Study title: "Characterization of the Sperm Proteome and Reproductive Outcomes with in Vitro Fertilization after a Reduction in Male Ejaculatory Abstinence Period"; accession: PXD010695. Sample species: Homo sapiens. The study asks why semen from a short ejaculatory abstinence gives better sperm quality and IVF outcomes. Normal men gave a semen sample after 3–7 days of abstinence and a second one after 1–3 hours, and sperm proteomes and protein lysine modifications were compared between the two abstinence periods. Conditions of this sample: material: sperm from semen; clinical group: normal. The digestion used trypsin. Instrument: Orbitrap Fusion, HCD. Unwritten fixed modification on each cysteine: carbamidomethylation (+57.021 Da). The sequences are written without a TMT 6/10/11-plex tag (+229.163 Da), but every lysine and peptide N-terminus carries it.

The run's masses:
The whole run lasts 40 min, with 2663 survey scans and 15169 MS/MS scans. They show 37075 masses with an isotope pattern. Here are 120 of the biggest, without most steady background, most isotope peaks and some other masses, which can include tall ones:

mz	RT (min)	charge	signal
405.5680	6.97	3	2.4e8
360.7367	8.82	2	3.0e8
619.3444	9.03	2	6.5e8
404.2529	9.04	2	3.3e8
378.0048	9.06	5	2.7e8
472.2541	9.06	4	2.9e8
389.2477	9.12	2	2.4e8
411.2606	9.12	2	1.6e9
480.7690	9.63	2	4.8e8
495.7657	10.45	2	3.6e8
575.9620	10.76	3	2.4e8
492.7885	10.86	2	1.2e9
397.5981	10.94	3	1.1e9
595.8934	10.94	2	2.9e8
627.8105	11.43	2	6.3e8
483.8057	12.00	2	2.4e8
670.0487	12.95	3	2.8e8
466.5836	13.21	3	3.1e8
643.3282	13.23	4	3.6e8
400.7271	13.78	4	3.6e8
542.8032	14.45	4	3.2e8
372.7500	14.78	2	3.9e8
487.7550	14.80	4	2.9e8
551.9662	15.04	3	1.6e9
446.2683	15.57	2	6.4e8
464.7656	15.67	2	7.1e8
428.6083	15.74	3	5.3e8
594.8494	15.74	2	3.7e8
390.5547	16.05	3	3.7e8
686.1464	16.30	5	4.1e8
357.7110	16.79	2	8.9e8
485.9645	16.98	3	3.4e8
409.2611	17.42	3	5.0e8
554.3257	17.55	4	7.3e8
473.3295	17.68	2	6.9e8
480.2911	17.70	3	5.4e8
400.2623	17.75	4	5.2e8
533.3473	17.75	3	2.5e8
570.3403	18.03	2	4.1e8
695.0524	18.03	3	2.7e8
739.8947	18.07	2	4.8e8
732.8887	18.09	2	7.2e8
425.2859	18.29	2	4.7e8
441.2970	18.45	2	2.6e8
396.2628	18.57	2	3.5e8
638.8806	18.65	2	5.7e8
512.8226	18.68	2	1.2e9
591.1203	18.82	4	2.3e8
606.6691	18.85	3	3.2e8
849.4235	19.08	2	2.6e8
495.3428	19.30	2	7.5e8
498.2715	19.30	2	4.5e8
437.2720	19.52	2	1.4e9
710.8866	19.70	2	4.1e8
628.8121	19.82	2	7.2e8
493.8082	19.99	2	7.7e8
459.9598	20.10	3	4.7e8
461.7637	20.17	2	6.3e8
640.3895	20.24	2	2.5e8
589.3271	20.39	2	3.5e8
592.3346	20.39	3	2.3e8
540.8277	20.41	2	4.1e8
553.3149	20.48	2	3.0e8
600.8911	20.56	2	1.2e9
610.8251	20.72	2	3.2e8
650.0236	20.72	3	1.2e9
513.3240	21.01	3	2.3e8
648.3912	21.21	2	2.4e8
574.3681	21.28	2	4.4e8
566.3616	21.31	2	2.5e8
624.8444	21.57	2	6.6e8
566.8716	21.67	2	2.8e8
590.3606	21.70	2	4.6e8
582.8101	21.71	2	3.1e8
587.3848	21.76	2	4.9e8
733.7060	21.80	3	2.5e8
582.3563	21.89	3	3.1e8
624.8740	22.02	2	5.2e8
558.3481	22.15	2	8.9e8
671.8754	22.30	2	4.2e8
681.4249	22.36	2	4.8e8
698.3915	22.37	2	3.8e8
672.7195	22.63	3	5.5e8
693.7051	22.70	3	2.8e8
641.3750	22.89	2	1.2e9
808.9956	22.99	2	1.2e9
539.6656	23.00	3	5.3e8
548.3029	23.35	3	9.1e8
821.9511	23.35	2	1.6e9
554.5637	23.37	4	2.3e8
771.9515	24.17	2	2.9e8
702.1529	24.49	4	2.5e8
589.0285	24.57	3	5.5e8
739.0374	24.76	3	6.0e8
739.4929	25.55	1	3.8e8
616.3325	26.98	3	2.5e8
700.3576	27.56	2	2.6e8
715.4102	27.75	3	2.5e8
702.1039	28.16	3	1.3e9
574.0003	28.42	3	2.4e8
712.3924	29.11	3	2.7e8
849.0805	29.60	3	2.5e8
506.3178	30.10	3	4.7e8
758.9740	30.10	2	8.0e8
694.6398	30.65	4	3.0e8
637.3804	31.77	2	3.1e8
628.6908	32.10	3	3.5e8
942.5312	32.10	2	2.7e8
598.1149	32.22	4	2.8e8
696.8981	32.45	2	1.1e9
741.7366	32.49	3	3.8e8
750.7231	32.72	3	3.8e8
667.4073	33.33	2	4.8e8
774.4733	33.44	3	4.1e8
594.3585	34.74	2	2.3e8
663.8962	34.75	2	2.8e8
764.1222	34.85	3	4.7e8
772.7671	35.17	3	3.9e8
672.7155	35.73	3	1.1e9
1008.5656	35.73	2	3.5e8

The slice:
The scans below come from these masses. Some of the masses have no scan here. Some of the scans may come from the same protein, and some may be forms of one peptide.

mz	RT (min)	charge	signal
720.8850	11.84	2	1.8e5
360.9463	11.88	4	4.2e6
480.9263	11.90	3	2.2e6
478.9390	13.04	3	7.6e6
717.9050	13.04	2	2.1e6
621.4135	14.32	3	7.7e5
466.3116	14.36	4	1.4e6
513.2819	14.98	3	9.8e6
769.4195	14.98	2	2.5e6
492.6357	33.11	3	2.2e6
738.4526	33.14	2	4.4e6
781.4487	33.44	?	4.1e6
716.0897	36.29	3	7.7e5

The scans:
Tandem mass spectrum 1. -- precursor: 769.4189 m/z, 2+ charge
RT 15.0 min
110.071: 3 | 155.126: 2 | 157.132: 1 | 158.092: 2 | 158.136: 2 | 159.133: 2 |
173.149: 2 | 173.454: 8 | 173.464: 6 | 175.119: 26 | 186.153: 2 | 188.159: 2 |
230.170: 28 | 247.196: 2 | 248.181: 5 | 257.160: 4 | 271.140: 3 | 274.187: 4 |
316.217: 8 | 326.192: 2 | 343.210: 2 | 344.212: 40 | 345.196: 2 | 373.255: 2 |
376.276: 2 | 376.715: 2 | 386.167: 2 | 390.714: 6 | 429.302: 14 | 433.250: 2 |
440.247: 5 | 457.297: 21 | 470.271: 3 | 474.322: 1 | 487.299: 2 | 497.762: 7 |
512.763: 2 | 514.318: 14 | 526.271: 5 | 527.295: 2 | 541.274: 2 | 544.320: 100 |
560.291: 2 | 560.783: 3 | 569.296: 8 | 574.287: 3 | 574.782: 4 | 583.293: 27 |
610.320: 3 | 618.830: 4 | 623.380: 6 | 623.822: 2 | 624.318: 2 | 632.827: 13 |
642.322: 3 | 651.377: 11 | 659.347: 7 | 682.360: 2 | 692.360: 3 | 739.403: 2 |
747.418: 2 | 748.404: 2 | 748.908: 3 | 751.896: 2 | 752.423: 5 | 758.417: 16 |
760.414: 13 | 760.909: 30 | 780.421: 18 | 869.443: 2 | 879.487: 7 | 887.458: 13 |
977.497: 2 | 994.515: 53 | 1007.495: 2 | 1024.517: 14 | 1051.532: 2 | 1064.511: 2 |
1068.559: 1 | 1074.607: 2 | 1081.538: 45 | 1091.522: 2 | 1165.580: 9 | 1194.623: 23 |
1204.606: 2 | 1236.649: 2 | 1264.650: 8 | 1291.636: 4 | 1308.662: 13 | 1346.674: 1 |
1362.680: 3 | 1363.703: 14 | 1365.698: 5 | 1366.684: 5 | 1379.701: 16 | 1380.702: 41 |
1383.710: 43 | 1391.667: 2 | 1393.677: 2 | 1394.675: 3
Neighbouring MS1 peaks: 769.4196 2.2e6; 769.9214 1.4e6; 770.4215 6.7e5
Likeliest peptide: NIGHEVDGNVVR
Probability: 99%
What each peak is: 110.071 -> imm. H; 158.092 -> y1-NH3; 175.119 -> y1; 230.170 -> whole tag; 257.160 -> y2-NH3; 271.140 -> internal-GNV; 274.187 -> y2; 316.217 -> a1; 344.212 -> b1; 373.255 -> y3; 386.167 -> internal-VDGN; 429.302 -> a2; 440.247 -> b6++; 457.297 -> b2; 470.271 -> y4-NH3; 487.299 -> y4; 497.762 -> b7++; 512.763 -> y9++; 514.318 -> b3; 526.271 -> b8++; 527.295 -> y5-NH3; 541.274 -> y10++; 544.320 -> y5; 574.287 -> b9-H2O++; 574.782 -> b9-NH3++; 583.293 -> b9++; 623.380 -> a4; 623.822 -> b10-H2O++; 624.318 -> b10-NH3++; 632.827 -> b10++; 642.322 -> y6-NH3; 651.377 -> b4; 659.347 -> y6; 682.360 -> b11++; 752.423 -> a5; 758.417 -> y7; 760.414 -> prec-H2O++; 760.909 -> prec-NH3++; 780.421 -> b5; 869.443 -> y8-H2O; 879.487 -> b6; 887.458 -> y8; 977.497 -> b7-NH3; 994.515 -> b7; 1007.495 -> y9-NH3; 1024.517 -> y9; 1051.532 -> b8; 1064.511 -> y10-NH3; 1081.538 -> y10; 1165.580 -> b9; 1194.623 -> y11; 1236.649 -> a10; 1264.650 -> b10

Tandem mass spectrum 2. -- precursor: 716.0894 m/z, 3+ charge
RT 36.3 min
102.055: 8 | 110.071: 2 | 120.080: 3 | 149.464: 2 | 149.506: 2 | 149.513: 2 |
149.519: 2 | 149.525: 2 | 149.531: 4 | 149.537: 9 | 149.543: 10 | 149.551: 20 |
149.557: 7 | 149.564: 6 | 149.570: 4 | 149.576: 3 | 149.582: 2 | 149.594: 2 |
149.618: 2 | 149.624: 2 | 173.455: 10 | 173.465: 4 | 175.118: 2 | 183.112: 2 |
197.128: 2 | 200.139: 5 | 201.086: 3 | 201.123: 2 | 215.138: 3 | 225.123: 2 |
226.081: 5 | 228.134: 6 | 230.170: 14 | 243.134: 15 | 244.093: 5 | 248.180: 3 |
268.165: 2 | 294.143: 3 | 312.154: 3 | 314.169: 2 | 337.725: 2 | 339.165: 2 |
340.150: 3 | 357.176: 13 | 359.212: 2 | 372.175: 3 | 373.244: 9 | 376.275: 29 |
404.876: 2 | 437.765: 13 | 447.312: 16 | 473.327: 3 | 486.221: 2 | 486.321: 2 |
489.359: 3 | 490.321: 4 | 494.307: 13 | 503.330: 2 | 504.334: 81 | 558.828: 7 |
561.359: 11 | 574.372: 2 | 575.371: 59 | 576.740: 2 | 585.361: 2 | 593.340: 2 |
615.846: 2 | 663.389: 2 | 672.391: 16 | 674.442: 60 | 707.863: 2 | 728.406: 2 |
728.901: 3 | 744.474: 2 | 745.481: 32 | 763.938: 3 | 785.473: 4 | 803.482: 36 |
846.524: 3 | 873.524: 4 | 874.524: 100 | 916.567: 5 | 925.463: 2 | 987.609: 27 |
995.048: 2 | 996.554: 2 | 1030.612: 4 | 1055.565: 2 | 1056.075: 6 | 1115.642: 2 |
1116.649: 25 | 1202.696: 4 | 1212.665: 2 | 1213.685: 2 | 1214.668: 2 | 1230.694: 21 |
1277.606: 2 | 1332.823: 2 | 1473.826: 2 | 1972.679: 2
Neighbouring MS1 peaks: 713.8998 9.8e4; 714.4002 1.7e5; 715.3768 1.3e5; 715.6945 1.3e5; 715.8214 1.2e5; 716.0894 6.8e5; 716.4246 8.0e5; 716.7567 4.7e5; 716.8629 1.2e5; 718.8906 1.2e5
Likeliest peptide: LFALAELENIEVAGAK
Probability: 99%
What each peak is: 102.055 -> imm. E; 120.080 -> imm. F; 200.139 -> internal-NI-CO; 201.086 -> internal-AE; 215.138 -> internal-EL-CO; 225.123 -> internal-EL-H2O; 226.081 -> internal-EN-H2O; 228.134 -> internal-NI; 230.170 -> whole tag; 243.134 -> internal-EL; 244.093 -> internal-EN; 314.169 -> internal-LAE; 337.725 -> y5++; 339.165 -> internal-LEN-H2O; 357.176 -> internal-LEN; 372.175 -> internal-ELE; 376.275 -> y1; 447.312 -> y2; 486.221 -> internal-ELEN; 486.321 -> y3-H2O; 490.321 -> b2; 504.334 -> y3; 561.359 -> b3; 575.371 -> y4; 674.442 -> b4; 745.481 -> b5; 785.473 -> y6-H2O; 803.482 -> y6; 846.524 -> a6; 874.524 -> b6; 916.567 -> y7; 987.609 -> b7; 1030.612 -> y8; 1116.649 -> b8; 1202.696 -> a9; 1230.694 -> b9

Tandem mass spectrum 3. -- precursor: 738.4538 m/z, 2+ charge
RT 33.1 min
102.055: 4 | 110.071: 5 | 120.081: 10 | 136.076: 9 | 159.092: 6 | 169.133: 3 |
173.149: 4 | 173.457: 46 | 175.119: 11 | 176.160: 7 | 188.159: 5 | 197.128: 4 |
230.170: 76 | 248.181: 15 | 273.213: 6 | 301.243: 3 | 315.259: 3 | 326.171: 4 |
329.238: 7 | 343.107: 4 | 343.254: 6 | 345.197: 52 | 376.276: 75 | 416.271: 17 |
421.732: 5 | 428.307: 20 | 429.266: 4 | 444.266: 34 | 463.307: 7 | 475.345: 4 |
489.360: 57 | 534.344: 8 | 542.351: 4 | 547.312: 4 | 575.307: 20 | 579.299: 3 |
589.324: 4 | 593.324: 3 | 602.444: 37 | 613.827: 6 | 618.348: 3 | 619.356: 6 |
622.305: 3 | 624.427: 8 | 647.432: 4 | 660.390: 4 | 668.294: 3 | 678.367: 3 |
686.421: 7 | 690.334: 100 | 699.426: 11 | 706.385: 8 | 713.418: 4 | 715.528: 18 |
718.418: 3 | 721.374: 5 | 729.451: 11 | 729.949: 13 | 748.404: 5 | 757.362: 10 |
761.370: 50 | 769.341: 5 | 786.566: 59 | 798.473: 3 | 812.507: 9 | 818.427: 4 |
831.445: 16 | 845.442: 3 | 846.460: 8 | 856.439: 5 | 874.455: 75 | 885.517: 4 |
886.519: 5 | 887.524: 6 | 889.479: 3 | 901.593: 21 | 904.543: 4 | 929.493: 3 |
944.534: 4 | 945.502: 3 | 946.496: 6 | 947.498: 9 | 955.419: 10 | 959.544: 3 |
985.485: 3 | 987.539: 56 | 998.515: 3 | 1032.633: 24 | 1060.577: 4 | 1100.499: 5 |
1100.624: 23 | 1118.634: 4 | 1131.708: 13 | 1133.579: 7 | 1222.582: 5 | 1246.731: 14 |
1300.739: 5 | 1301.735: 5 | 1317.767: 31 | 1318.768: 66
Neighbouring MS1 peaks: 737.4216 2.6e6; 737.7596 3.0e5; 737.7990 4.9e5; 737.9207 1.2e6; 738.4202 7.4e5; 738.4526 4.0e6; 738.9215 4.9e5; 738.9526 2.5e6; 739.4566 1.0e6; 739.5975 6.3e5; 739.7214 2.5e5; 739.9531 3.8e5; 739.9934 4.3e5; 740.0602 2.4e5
Likeliest peptide: DVMDALILK
Probability: 90%
What each peak is: 230.170 -> whole tag; 345.197 -> b1; 376.276 -> y1; 416.271 -> a2; 444.266 -> b2; 489.360 -> y2; 547.312 -> a3; 575.307 -> b3; 602.444 -> y3; 690.334 -> b4; 715.528 -> y4; 729.451 -> prec-H2O++; 729.949 -> prec-H2O++ isotope; 761.370 -> b5; 786.566 -> y5; 846.460 -> a6; 856.439 -> b6-H2O; 874.455 -> b6; 901.593 -> y6; 959.544 -> a7; 987.539 -> b7; 1032.633 -> y7; 1100.624 -> b8; 1131.708 -> y8

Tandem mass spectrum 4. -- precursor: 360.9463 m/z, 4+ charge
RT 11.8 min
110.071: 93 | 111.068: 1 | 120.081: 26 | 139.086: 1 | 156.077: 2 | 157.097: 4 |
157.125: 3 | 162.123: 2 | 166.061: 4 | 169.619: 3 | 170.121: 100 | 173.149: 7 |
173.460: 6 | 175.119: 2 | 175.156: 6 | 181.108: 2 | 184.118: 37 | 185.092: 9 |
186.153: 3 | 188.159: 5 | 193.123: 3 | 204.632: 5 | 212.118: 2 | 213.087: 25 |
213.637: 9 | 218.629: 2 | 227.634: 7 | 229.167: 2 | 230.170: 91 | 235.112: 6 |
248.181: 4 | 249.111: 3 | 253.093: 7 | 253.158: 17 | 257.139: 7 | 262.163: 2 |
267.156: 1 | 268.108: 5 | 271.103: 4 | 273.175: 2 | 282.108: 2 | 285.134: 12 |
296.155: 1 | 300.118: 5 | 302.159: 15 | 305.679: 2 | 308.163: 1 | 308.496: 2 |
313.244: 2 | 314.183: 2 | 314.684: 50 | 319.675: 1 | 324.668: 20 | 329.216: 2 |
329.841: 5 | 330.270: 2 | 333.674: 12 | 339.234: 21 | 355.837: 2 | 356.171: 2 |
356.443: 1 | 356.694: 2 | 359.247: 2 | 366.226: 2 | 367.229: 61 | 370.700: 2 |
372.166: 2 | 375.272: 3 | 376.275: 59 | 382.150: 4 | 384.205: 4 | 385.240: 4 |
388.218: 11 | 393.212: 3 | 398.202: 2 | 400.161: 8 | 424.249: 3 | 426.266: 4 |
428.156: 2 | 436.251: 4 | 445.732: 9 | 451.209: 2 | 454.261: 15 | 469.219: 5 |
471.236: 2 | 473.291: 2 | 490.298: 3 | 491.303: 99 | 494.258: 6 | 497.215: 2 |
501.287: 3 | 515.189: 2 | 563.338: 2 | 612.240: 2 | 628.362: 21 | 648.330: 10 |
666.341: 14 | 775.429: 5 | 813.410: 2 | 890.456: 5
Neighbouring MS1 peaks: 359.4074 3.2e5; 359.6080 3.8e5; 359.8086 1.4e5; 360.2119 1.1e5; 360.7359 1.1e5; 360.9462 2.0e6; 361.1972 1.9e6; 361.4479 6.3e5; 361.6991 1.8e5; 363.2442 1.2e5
Likeliest peptide: HSPDFHDK
Probability: 99%
What each peak is: 110.071 -> imm. H; 120.081 -> imm. F; 157.097 -> internal-SP-CO; 184.118 -> b1++; 185.092 -> internal-SP; 213.087 -> internal-PD; 218.629 -> b2-H2O++; 227.634 -> b2++; 230.170 -> whole tag; 253.093 -> internal-HD; 257.139 -> internal-FH-CO; 267.156 -> b3-H2O++; 282.108 -> internal-SPD-H2O; 285.134 -> internal-FH; 300.118 -> internal-SPD; 305.679 -> y3-H2O++; 314.684 -> y3++; 324.668 -> b4-H2O++; 329.841 -> y6+++; 333.674 -> b4++; 339.234 -> a1; 355.837 -> b7+++; 356.171 -> b7+++ isotope; 356.443 -> prec-H2O++++; 356.694 -> prec-H2O++++ isotope; 359.247 -> y1-NH3; 367.229 -> b1; 376.275 -> y1; 388.218 -> y4++; 398.202 -> b5-H2O++; 400.161 -> internal-DFH; 426.266 -> a2; 436.251 -> b2-H2O; 445.732 -> y5++; 454.261 -> b2; 473.291 -> y2-H2O; 491.303 -> y2; 494.258 -> y6++; 497.215 -> internal-PDFH; 515.189 -> internal-DFHD; 612.240 -> internal-PDFHD; 628.362 -> y3; 648.330 -> b4-H2O; 666.341 -> b4; 775.429 -> y4; 813.410 -> b5; 890.456 -> y5

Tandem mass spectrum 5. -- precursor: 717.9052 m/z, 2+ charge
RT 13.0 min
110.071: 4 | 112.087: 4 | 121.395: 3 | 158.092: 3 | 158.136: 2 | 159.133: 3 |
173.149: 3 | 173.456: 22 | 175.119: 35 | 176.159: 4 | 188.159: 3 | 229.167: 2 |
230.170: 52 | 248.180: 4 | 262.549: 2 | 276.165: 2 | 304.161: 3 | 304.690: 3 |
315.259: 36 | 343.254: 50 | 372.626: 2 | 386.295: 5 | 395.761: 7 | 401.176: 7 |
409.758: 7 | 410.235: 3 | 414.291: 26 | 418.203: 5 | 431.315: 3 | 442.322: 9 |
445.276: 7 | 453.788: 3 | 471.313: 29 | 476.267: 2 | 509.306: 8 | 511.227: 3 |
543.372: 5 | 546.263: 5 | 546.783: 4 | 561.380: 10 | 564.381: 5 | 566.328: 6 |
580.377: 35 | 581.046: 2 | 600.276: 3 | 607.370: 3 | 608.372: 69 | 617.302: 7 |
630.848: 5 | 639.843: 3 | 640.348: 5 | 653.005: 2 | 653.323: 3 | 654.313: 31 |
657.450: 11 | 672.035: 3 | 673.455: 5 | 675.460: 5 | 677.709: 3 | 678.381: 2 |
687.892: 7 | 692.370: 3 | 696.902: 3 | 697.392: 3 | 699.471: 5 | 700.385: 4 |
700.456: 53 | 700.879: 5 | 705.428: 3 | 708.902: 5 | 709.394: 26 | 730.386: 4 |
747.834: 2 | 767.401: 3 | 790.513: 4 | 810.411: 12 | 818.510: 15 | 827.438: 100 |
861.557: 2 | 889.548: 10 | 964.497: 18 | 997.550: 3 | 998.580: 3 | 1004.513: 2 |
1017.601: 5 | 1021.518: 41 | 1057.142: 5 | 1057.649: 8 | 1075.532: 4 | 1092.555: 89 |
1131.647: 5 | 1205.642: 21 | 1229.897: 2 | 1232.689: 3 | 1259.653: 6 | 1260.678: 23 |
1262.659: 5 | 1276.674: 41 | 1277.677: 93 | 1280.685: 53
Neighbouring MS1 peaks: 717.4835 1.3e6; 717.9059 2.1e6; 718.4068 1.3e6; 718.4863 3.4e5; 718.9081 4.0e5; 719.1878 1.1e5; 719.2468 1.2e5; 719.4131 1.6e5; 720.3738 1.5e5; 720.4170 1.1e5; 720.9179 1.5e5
Likeliest peptide: IAGHPLAQNER
Probability: 99%
What each peak is: 110.071 -> imm. H; 112.087 -> imm. R-NH3; 158.092 -> y1-NH3; 175.119 -> y1; 230.170 -> whole tag; 304.161 -> y2; 315.259 -> a1; 343.254 -> b1; 386.295 -> a2; 401.176 -> y3-NH3; 409.758 -> b6++; 414.291 -> b2; 418.203 -> y3; 445.276 -> b7++; 471.313 -> b3; 509.306 -> b8++; 546.263 -> y4; 546.783 -> y10++; 566.328 -> b9++; 580.377 -> a4; 600.276 -> y5-NH3; 608.372 -> b4; 617.302 -> y5; 630.848 -> b10++; 653.323 -> internal-PLAQNE; 705.428 -> b5; 708.902 -> prec-H2O++; 709.394 -> prec-NH3++; 730.386 -> y6; 790.513 -> a6; 810.411 -> y7-NH3; 818.510 -> b6; 827.438 -> y7; 889.548 -> b7; 964.497 -> y8; 1017.601 -> b8; 1021.518 -> y9; 1075.532 -> y10-NH3; 1092.555 -> y10; 1131.647 -> b9

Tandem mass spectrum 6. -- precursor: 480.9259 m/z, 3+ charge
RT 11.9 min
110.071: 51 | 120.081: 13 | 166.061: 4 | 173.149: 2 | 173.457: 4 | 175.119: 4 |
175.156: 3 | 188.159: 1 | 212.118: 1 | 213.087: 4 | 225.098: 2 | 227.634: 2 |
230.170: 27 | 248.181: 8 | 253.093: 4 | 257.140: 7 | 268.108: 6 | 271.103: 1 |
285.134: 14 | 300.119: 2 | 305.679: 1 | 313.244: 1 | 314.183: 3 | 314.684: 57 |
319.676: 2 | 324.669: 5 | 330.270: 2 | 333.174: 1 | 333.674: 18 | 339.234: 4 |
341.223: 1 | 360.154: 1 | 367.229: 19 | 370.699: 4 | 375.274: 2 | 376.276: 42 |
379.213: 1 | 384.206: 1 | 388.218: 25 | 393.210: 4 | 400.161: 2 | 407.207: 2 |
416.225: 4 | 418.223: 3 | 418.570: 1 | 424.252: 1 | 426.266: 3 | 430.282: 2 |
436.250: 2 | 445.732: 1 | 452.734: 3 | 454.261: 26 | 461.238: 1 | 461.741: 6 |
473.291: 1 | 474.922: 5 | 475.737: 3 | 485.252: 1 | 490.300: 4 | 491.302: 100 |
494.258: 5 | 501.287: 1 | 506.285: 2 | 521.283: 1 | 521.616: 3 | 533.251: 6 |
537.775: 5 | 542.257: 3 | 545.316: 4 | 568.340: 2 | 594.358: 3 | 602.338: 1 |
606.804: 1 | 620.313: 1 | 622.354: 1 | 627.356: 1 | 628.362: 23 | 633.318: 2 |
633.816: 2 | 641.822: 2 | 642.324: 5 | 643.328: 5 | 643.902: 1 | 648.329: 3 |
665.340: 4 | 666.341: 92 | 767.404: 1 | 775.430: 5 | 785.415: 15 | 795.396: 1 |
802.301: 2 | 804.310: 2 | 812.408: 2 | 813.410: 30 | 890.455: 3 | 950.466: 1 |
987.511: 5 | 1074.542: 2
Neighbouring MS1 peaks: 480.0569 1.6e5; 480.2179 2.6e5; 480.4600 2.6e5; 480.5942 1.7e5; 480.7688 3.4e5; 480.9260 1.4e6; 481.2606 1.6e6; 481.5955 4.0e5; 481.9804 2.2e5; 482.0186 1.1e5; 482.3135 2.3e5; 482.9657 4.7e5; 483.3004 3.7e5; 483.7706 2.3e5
Same neutral mass as scan 4, at another charge and at about the same time. The peaks in common include that scan's y2, y3, y3++, y4, y4++, y5, y5++ and y6++.
Likeliest peptide: HSPDFHDK
Probability: 99%
What each peak is: 110.071 -> imm. H; 120.081 -> imm. F; 213.087 -> internal-PD; 225.098 -> internal-HD-CO; 227.634 -> b2++; 230.170 -> whole tag; 253.093 -> internal-HD; 257.140 -> internal-FH-CO; 285.134 -> internal-FH; 300.119 -> internal-SPD; 305.679 -> y3-H2O++; 314.684 -> y3++; 324.669 -> b4-H2O++; 333.674 -> b4++; 339.234 -> a1; 360.154 -> internal-PDF; 367.229 -> b1; 376.276 -> y1; 379.213 -> y4-H2O++; 388.218 -> y4++; 400.161 -> internal-DFH; 407.207 -> b5++; 426.266 -> a2; 436.250 -> b2-H2O; 445.732 -> y5++; 454.261 -> b2; 473.291 -> y2-H2O; 474.922 -> prec-H2O+++; 475.737 -> b6++; 485.252 -> y6-H2O++; 491.302 -> y2; 494.258 -> y6++; 533.251 -> b7++; 537.775 -> y7++; 628.362 -> y3; 648.329 -> b4-H2O; 666.341 -> b4; 775.430 -> y4; 785.415 -> a5; 795.396 -> b5-H2O; 813.410 -> b5; 890.455 -> y5; 950.466 -> b6; 987.511 -> y6; 1074.542 -> y7

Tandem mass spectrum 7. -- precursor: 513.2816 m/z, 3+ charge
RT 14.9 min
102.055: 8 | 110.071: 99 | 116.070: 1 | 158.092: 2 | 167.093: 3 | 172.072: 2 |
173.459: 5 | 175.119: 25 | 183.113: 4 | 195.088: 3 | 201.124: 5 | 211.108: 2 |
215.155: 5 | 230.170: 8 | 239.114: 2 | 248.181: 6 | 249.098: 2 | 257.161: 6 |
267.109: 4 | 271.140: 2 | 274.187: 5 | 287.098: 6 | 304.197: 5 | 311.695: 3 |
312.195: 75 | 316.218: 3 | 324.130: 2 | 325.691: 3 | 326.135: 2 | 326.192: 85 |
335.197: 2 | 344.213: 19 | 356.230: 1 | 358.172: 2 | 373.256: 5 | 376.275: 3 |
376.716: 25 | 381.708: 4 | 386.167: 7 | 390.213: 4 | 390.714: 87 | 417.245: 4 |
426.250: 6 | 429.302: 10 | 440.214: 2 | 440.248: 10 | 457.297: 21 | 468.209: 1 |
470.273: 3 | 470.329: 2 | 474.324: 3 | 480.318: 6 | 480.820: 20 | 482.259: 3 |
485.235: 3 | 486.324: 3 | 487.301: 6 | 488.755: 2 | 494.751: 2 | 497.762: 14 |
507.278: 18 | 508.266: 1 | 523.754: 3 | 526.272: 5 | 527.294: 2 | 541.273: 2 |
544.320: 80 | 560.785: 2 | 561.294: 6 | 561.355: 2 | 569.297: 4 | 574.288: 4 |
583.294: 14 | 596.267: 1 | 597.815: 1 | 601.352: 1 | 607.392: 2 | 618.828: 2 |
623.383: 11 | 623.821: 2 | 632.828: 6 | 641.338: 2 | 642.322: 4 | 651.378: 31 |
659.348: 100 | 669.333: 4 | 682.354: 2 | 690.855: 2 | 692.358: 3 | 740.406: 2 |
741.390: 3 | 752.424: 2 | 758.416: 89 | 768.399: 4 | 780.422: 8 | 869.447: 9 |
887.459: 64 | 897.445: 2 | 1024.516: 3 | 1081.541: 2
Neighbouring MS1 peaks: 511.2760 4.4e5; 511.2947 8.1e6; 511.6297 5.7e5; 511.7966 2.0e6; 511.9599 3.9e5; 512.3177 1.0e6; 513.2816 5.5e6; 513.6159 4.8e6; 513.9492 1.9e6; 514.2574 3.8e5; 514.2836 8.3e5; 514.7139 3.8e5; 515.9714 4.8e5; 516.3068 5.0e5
Same neutral mass as scan 1, at another charge and at about the same time. Shared peaks include that scan's y4, y5, y6, y7, y8, y9, y10 and y10++.
Likeliest peptide: NIGHEVDGNVVR
Probability: 99%
What each peak is: 102.055 -> imm. E; 110.071 -> imm. H; 158.092 -> y1-NH3; 167.093 -> internal-GH-CO; 172.072 -> internal-GN; 175.119 -> y1; 195.088 -> internal-GH; 230.170 -> whole tag; 239.114 -> internal-HE-CO; 249.098 -> internal-HE-H2O; 257.161 -> y2-NH3; 267.109 -> internal-HE; 271.140 -> internal-GNV; 274.187 -> y2; 287.098 -> internal-DGN; 316.218 -> a1; 324.130 -> internal-GHE; 326.192 -> b4++; 344.213 -> b1; 356.230 -> y3-NH3; 373.256 -> y3; 381.708 -> b5-H2O++; 386.167 -> internal-VDGN; 390.714 -> b5++; 429.302 -> a2; 440.248 -> b6++; 457.297 -> b2; 470.273 -> y4-NH3; 486.324 -> a3; 487.301 -> y4; 488.755 -> b7-H2O++; 497.762 -> b7++; 507.278 -> prec-H2O+++; 526.272 -> b8++; 527.294 -> y5-NH3; 541.273 -> y10++; 544.320 -> y5; 574.288 -> b9-H2O++; 583.294 -> b9++; 597.815 -> y11++; 623.383 -> a4; 623.821 -> b10-H2O++; 632.828 -> b10++; 641.338 -> y6-H2O; 642.322 -> y6-NH3; 651.378 -> b4; 659.348 -> y6; 740.406 -> y7-H2O; 741.390 -> y7-NH3; 752.424 -> a5; 758.416 -> y7; 780.422 -> b5; 869.447 -> y8-H2O; 887.459 -> y8; 1024.516 -> y9; 1081.541 -> y10

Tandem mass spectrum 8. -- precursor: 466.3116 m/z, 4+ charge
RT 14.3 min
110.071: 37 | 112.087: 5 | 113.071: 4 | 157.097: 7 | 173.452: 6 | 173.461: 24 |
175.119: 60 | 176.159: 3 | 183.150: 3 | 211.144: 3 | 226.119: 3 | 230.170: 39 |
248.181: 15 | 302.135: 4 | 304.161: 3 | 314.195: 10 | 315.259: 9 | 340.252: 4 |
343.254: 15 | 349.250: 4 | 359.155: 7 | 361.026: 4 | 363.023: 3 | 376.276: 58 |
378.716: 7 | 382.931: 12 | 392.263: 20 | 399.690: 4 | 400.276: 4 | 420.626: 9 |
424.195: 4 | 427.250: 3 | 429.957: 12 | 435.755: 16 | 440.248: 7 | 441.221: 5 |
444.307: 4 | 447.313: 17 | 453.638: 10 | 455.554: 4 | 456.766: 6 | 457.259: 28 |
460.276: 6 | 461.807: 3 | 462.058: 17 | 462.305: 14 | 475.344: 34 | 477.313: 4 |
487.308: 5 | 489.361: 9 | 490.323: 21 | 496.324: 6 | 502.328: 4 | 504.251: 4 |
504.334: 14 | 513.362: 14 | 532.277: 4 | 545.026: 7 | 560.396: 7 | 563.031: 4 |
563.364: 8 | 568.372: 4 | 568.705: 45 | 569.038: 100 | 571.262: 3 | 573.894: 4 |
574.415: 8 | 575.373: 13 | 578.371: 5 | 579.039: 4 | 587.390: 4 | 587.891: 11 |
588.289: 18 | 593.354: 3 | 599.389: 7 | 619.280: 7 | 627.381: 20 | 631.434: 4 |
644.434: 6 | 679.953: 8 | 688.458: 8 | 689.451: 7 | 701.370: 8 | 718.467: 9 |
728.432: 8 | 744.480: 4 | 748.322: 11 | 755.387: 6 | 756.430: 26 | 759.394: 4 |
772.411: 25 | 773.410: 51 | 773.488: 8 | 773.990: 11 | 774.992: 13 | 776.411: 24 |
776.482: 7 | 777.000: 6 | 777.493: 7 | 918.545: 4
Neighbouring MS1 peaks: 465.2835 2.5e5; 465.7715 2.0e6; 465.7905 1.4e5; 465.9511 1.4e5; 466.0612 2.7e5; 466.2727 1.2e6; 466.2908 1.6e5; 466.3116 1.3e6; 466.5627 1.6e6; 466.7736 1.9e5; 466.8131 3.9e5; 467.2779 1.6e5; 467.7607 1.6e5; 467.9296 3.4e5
Likeliest peptide: KKTELAQK
Probability: 98%
What each peak is: 230.170 -> whole tag; 349.250 -> b3+++; 376.276 -> y1; 392.263 -> b4+++; 429.957 -> b5+++; 453.638 -> b6+++; 461.807 -> prec-H2O++++; 462.058 -> prec-NH3++++; 462.305 -> prec-NH3++++ isotope; 487.308 -> y2-NH3; 496.324 -> b7+++; 504.334 -> y2; 575.373 -> y3; 587.891 -> b4++; 644.434 -> b5++; 679.953 -> b6++; 688.458 -> y4; 918.545 -> y6

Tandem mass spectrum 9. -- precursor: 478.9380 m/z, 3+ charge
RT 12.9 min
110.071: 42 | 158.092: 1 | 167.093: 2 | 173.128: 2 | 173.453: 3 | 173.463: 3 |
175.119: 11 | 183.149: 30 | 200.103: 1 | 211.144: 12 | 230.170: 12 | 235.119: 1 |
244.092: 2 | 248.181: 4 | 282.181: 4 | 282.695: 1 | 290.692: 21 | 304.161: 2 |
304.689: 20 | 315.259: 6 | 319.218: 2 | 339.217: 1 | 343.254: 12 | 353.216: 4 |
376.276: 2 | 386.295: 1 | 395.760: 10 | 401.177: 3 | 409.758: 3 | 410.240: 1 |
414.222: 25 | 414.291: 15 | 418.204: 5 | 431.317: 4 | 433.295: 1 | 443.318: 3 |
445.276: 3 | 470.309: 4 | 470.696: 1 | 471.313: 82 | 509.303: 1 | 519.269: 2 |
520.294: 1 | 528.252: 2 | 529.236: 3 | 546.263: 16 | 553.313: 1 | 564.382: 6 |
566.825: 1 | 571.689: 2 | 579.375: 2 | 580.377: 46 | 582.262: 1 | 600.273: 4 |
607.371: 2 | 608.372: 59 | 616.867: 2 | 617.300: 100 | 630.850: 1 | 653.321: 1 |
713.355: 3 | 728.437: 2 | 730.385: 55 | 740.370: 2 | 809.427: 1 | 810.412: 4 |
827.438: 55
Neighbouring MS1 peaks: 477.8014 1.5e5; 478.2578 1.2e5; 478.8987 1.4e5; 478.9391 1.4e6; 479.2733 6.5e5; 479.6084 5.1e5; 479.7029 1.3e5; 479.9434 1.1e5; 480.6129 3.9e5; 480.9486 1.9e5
Same neutral mass as scan 5, in a different charge state and at about the same time. Recurring here: scan 5's b10++, y1, y2, y3, y4, y5, y6 and y7.
Likeliest peptide: IAGHPLAQNER
Probability: 99%
What each peak is: 110.071 -> imm. H; 158.092 -> y1-NH3; 175.119 -> y1; 183.149 -> internal-PL-CO; 200.103 -> internal-AQ; 211.144 -> internal-PL; 230.170 -> whole tag; 235.119 -> internal-HP; 244.092 -> internal-NE; 282.181 -> internal-PLA; 304.161 -> y2; 304.689 -> b4++; 315.259 -> a1; 343.254 -> b1; 353.216 -> b5++; 386.295 -> a2; 401.177 -> y3-NH3; 409.758 -> b6++; 410.240 -> internal-PLAQ; 414.222 -> y7++; 414.291 -> b2; 418.204 -> y3; 443.318 -> a3; 445.276 -> b7++; 471.313 -> b3; 509.303 -> b8++; 528.252 -> y4-H2O; 529.236 -> y4-NH3; 546.263 -> y4; 580.377 -> a4; 600.273 -> y5-NH3; 608.372 -> b4; 617.300 -> y5; 630.850 -> b10++; 653.321 -> internal-PLAQNE; 713.355 -> y6-NH3; 730.385 -> y6; 809.427 -> y7-H2O; 810.412 -> y7-NH3; 827.438 -> y7

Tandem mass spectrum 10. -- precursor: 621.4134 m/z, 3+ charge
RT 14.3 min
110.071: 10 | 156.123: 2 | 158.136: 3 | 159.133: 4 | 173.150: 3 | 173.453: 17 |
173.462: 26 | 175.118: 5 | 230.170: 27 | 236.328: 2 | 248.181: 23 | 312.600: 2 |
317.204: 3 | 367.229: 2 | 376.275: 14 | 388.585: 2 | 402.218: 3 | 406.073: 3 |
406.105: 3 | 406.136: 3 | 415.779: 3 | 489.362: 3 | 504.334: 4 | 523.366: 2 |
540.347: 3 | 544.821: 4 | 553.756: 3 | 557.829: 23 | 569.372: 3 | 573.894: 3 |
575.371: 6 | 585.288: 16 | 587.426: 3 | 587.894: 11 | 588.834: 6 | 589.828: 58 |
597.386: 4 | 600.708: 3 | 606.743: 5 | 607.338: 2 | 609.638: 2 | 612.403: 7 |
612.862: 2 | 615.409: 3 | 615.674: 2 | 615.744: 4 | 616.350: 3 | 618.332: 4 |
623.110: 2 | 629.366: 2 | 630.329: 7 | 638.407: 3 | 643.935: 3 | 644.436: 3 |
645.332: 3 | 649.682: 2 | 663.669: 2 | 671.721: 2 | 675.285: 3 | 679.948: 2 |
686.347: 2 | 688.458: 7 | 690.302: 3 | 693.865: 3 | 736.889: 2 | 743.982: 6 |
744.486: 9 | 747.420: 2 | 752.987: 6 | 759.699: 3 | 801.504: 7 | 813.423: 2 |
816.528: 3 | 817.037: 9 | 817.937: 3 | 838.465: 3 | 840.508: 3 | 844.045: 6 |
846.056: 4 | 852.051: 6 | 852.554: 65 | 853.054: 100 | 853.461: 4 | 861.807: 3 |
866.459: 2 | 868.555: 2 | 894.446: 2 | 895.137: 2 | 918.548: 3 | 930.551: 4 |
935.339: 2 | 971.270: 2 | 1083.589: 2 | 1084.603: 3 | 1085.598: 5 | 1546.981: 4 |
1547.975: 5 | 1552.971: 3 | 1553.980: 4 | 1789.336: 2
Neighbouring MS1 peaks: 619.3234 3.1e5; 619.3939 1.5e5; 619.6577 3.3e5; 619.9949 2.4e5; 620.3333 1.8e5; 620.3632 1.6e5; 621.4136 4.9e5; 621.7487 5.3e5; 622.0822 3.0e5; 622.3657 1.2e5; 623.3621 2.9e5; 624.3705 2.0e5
Same neutral mass as scan 8, at another charge and at about the same time. The peaks in common include scan 8's b4++, b5++, b6++, y1, y2, y3, y4 and y6.
Likeliest peptide: KKTELAQK
Probability: 90%
What each peak is: 230.170 -> whole tag; 376.275 -> y1; 504.334 -> y2; 523.366 -> b3++; 575.371 -> y3; 587.426 -> b1; 587.894 -> b4++; 615.409 -> prec-H2O+++; 615.744 -> prec-NH3+++; 638.407 -> y7++; 644.436 -> b5++; 679.948 -> b6++; 688.458 -> y4; 743.982 -> b7++; 744.486 -> b7++ isotope; 918.548 -> y6

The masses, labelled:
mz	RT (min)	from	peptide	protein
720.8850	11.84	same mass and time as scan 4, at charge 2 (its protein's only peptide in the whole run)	HSPDFHDK	COX7B2 (rests on one peptide)
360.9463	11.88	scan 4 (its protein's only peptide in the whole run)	HSPDFHDK	COX7B2 (rests on one peptide)
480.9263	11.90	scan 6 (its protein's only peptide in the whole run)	HSPDFHDK	COX7B2 (rests on one peptide)
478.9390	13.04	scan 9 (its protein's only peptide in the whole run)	IAGHPLAQNER	SNX12 (rests on one peptide)
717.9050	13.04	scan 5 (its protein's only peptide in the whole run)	IAGHPLAQNER	SNX12 (rests on one peptide)
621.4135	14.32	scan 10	KKTELAQK	IST1
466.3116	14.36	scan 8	KKTELAQK	IST1
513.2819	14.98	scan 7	NIGHEVDGNVVR	TEKTL1
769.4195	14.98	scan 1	NIGHEVDGNVVR	TEKTL1
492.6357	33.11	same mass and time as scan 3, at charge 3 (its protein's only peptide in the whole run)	DVMDALILK	LRRC47 (rests on one peptide)
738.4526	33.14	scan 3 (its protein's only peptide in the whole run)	DVMDALILK	LRRC47 (rests on one peptide)
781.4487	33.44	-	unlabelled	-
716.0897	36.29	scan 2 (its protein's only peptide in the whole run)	LFALAELENIEVAGAK	CDC42BPG (rests on one peptide)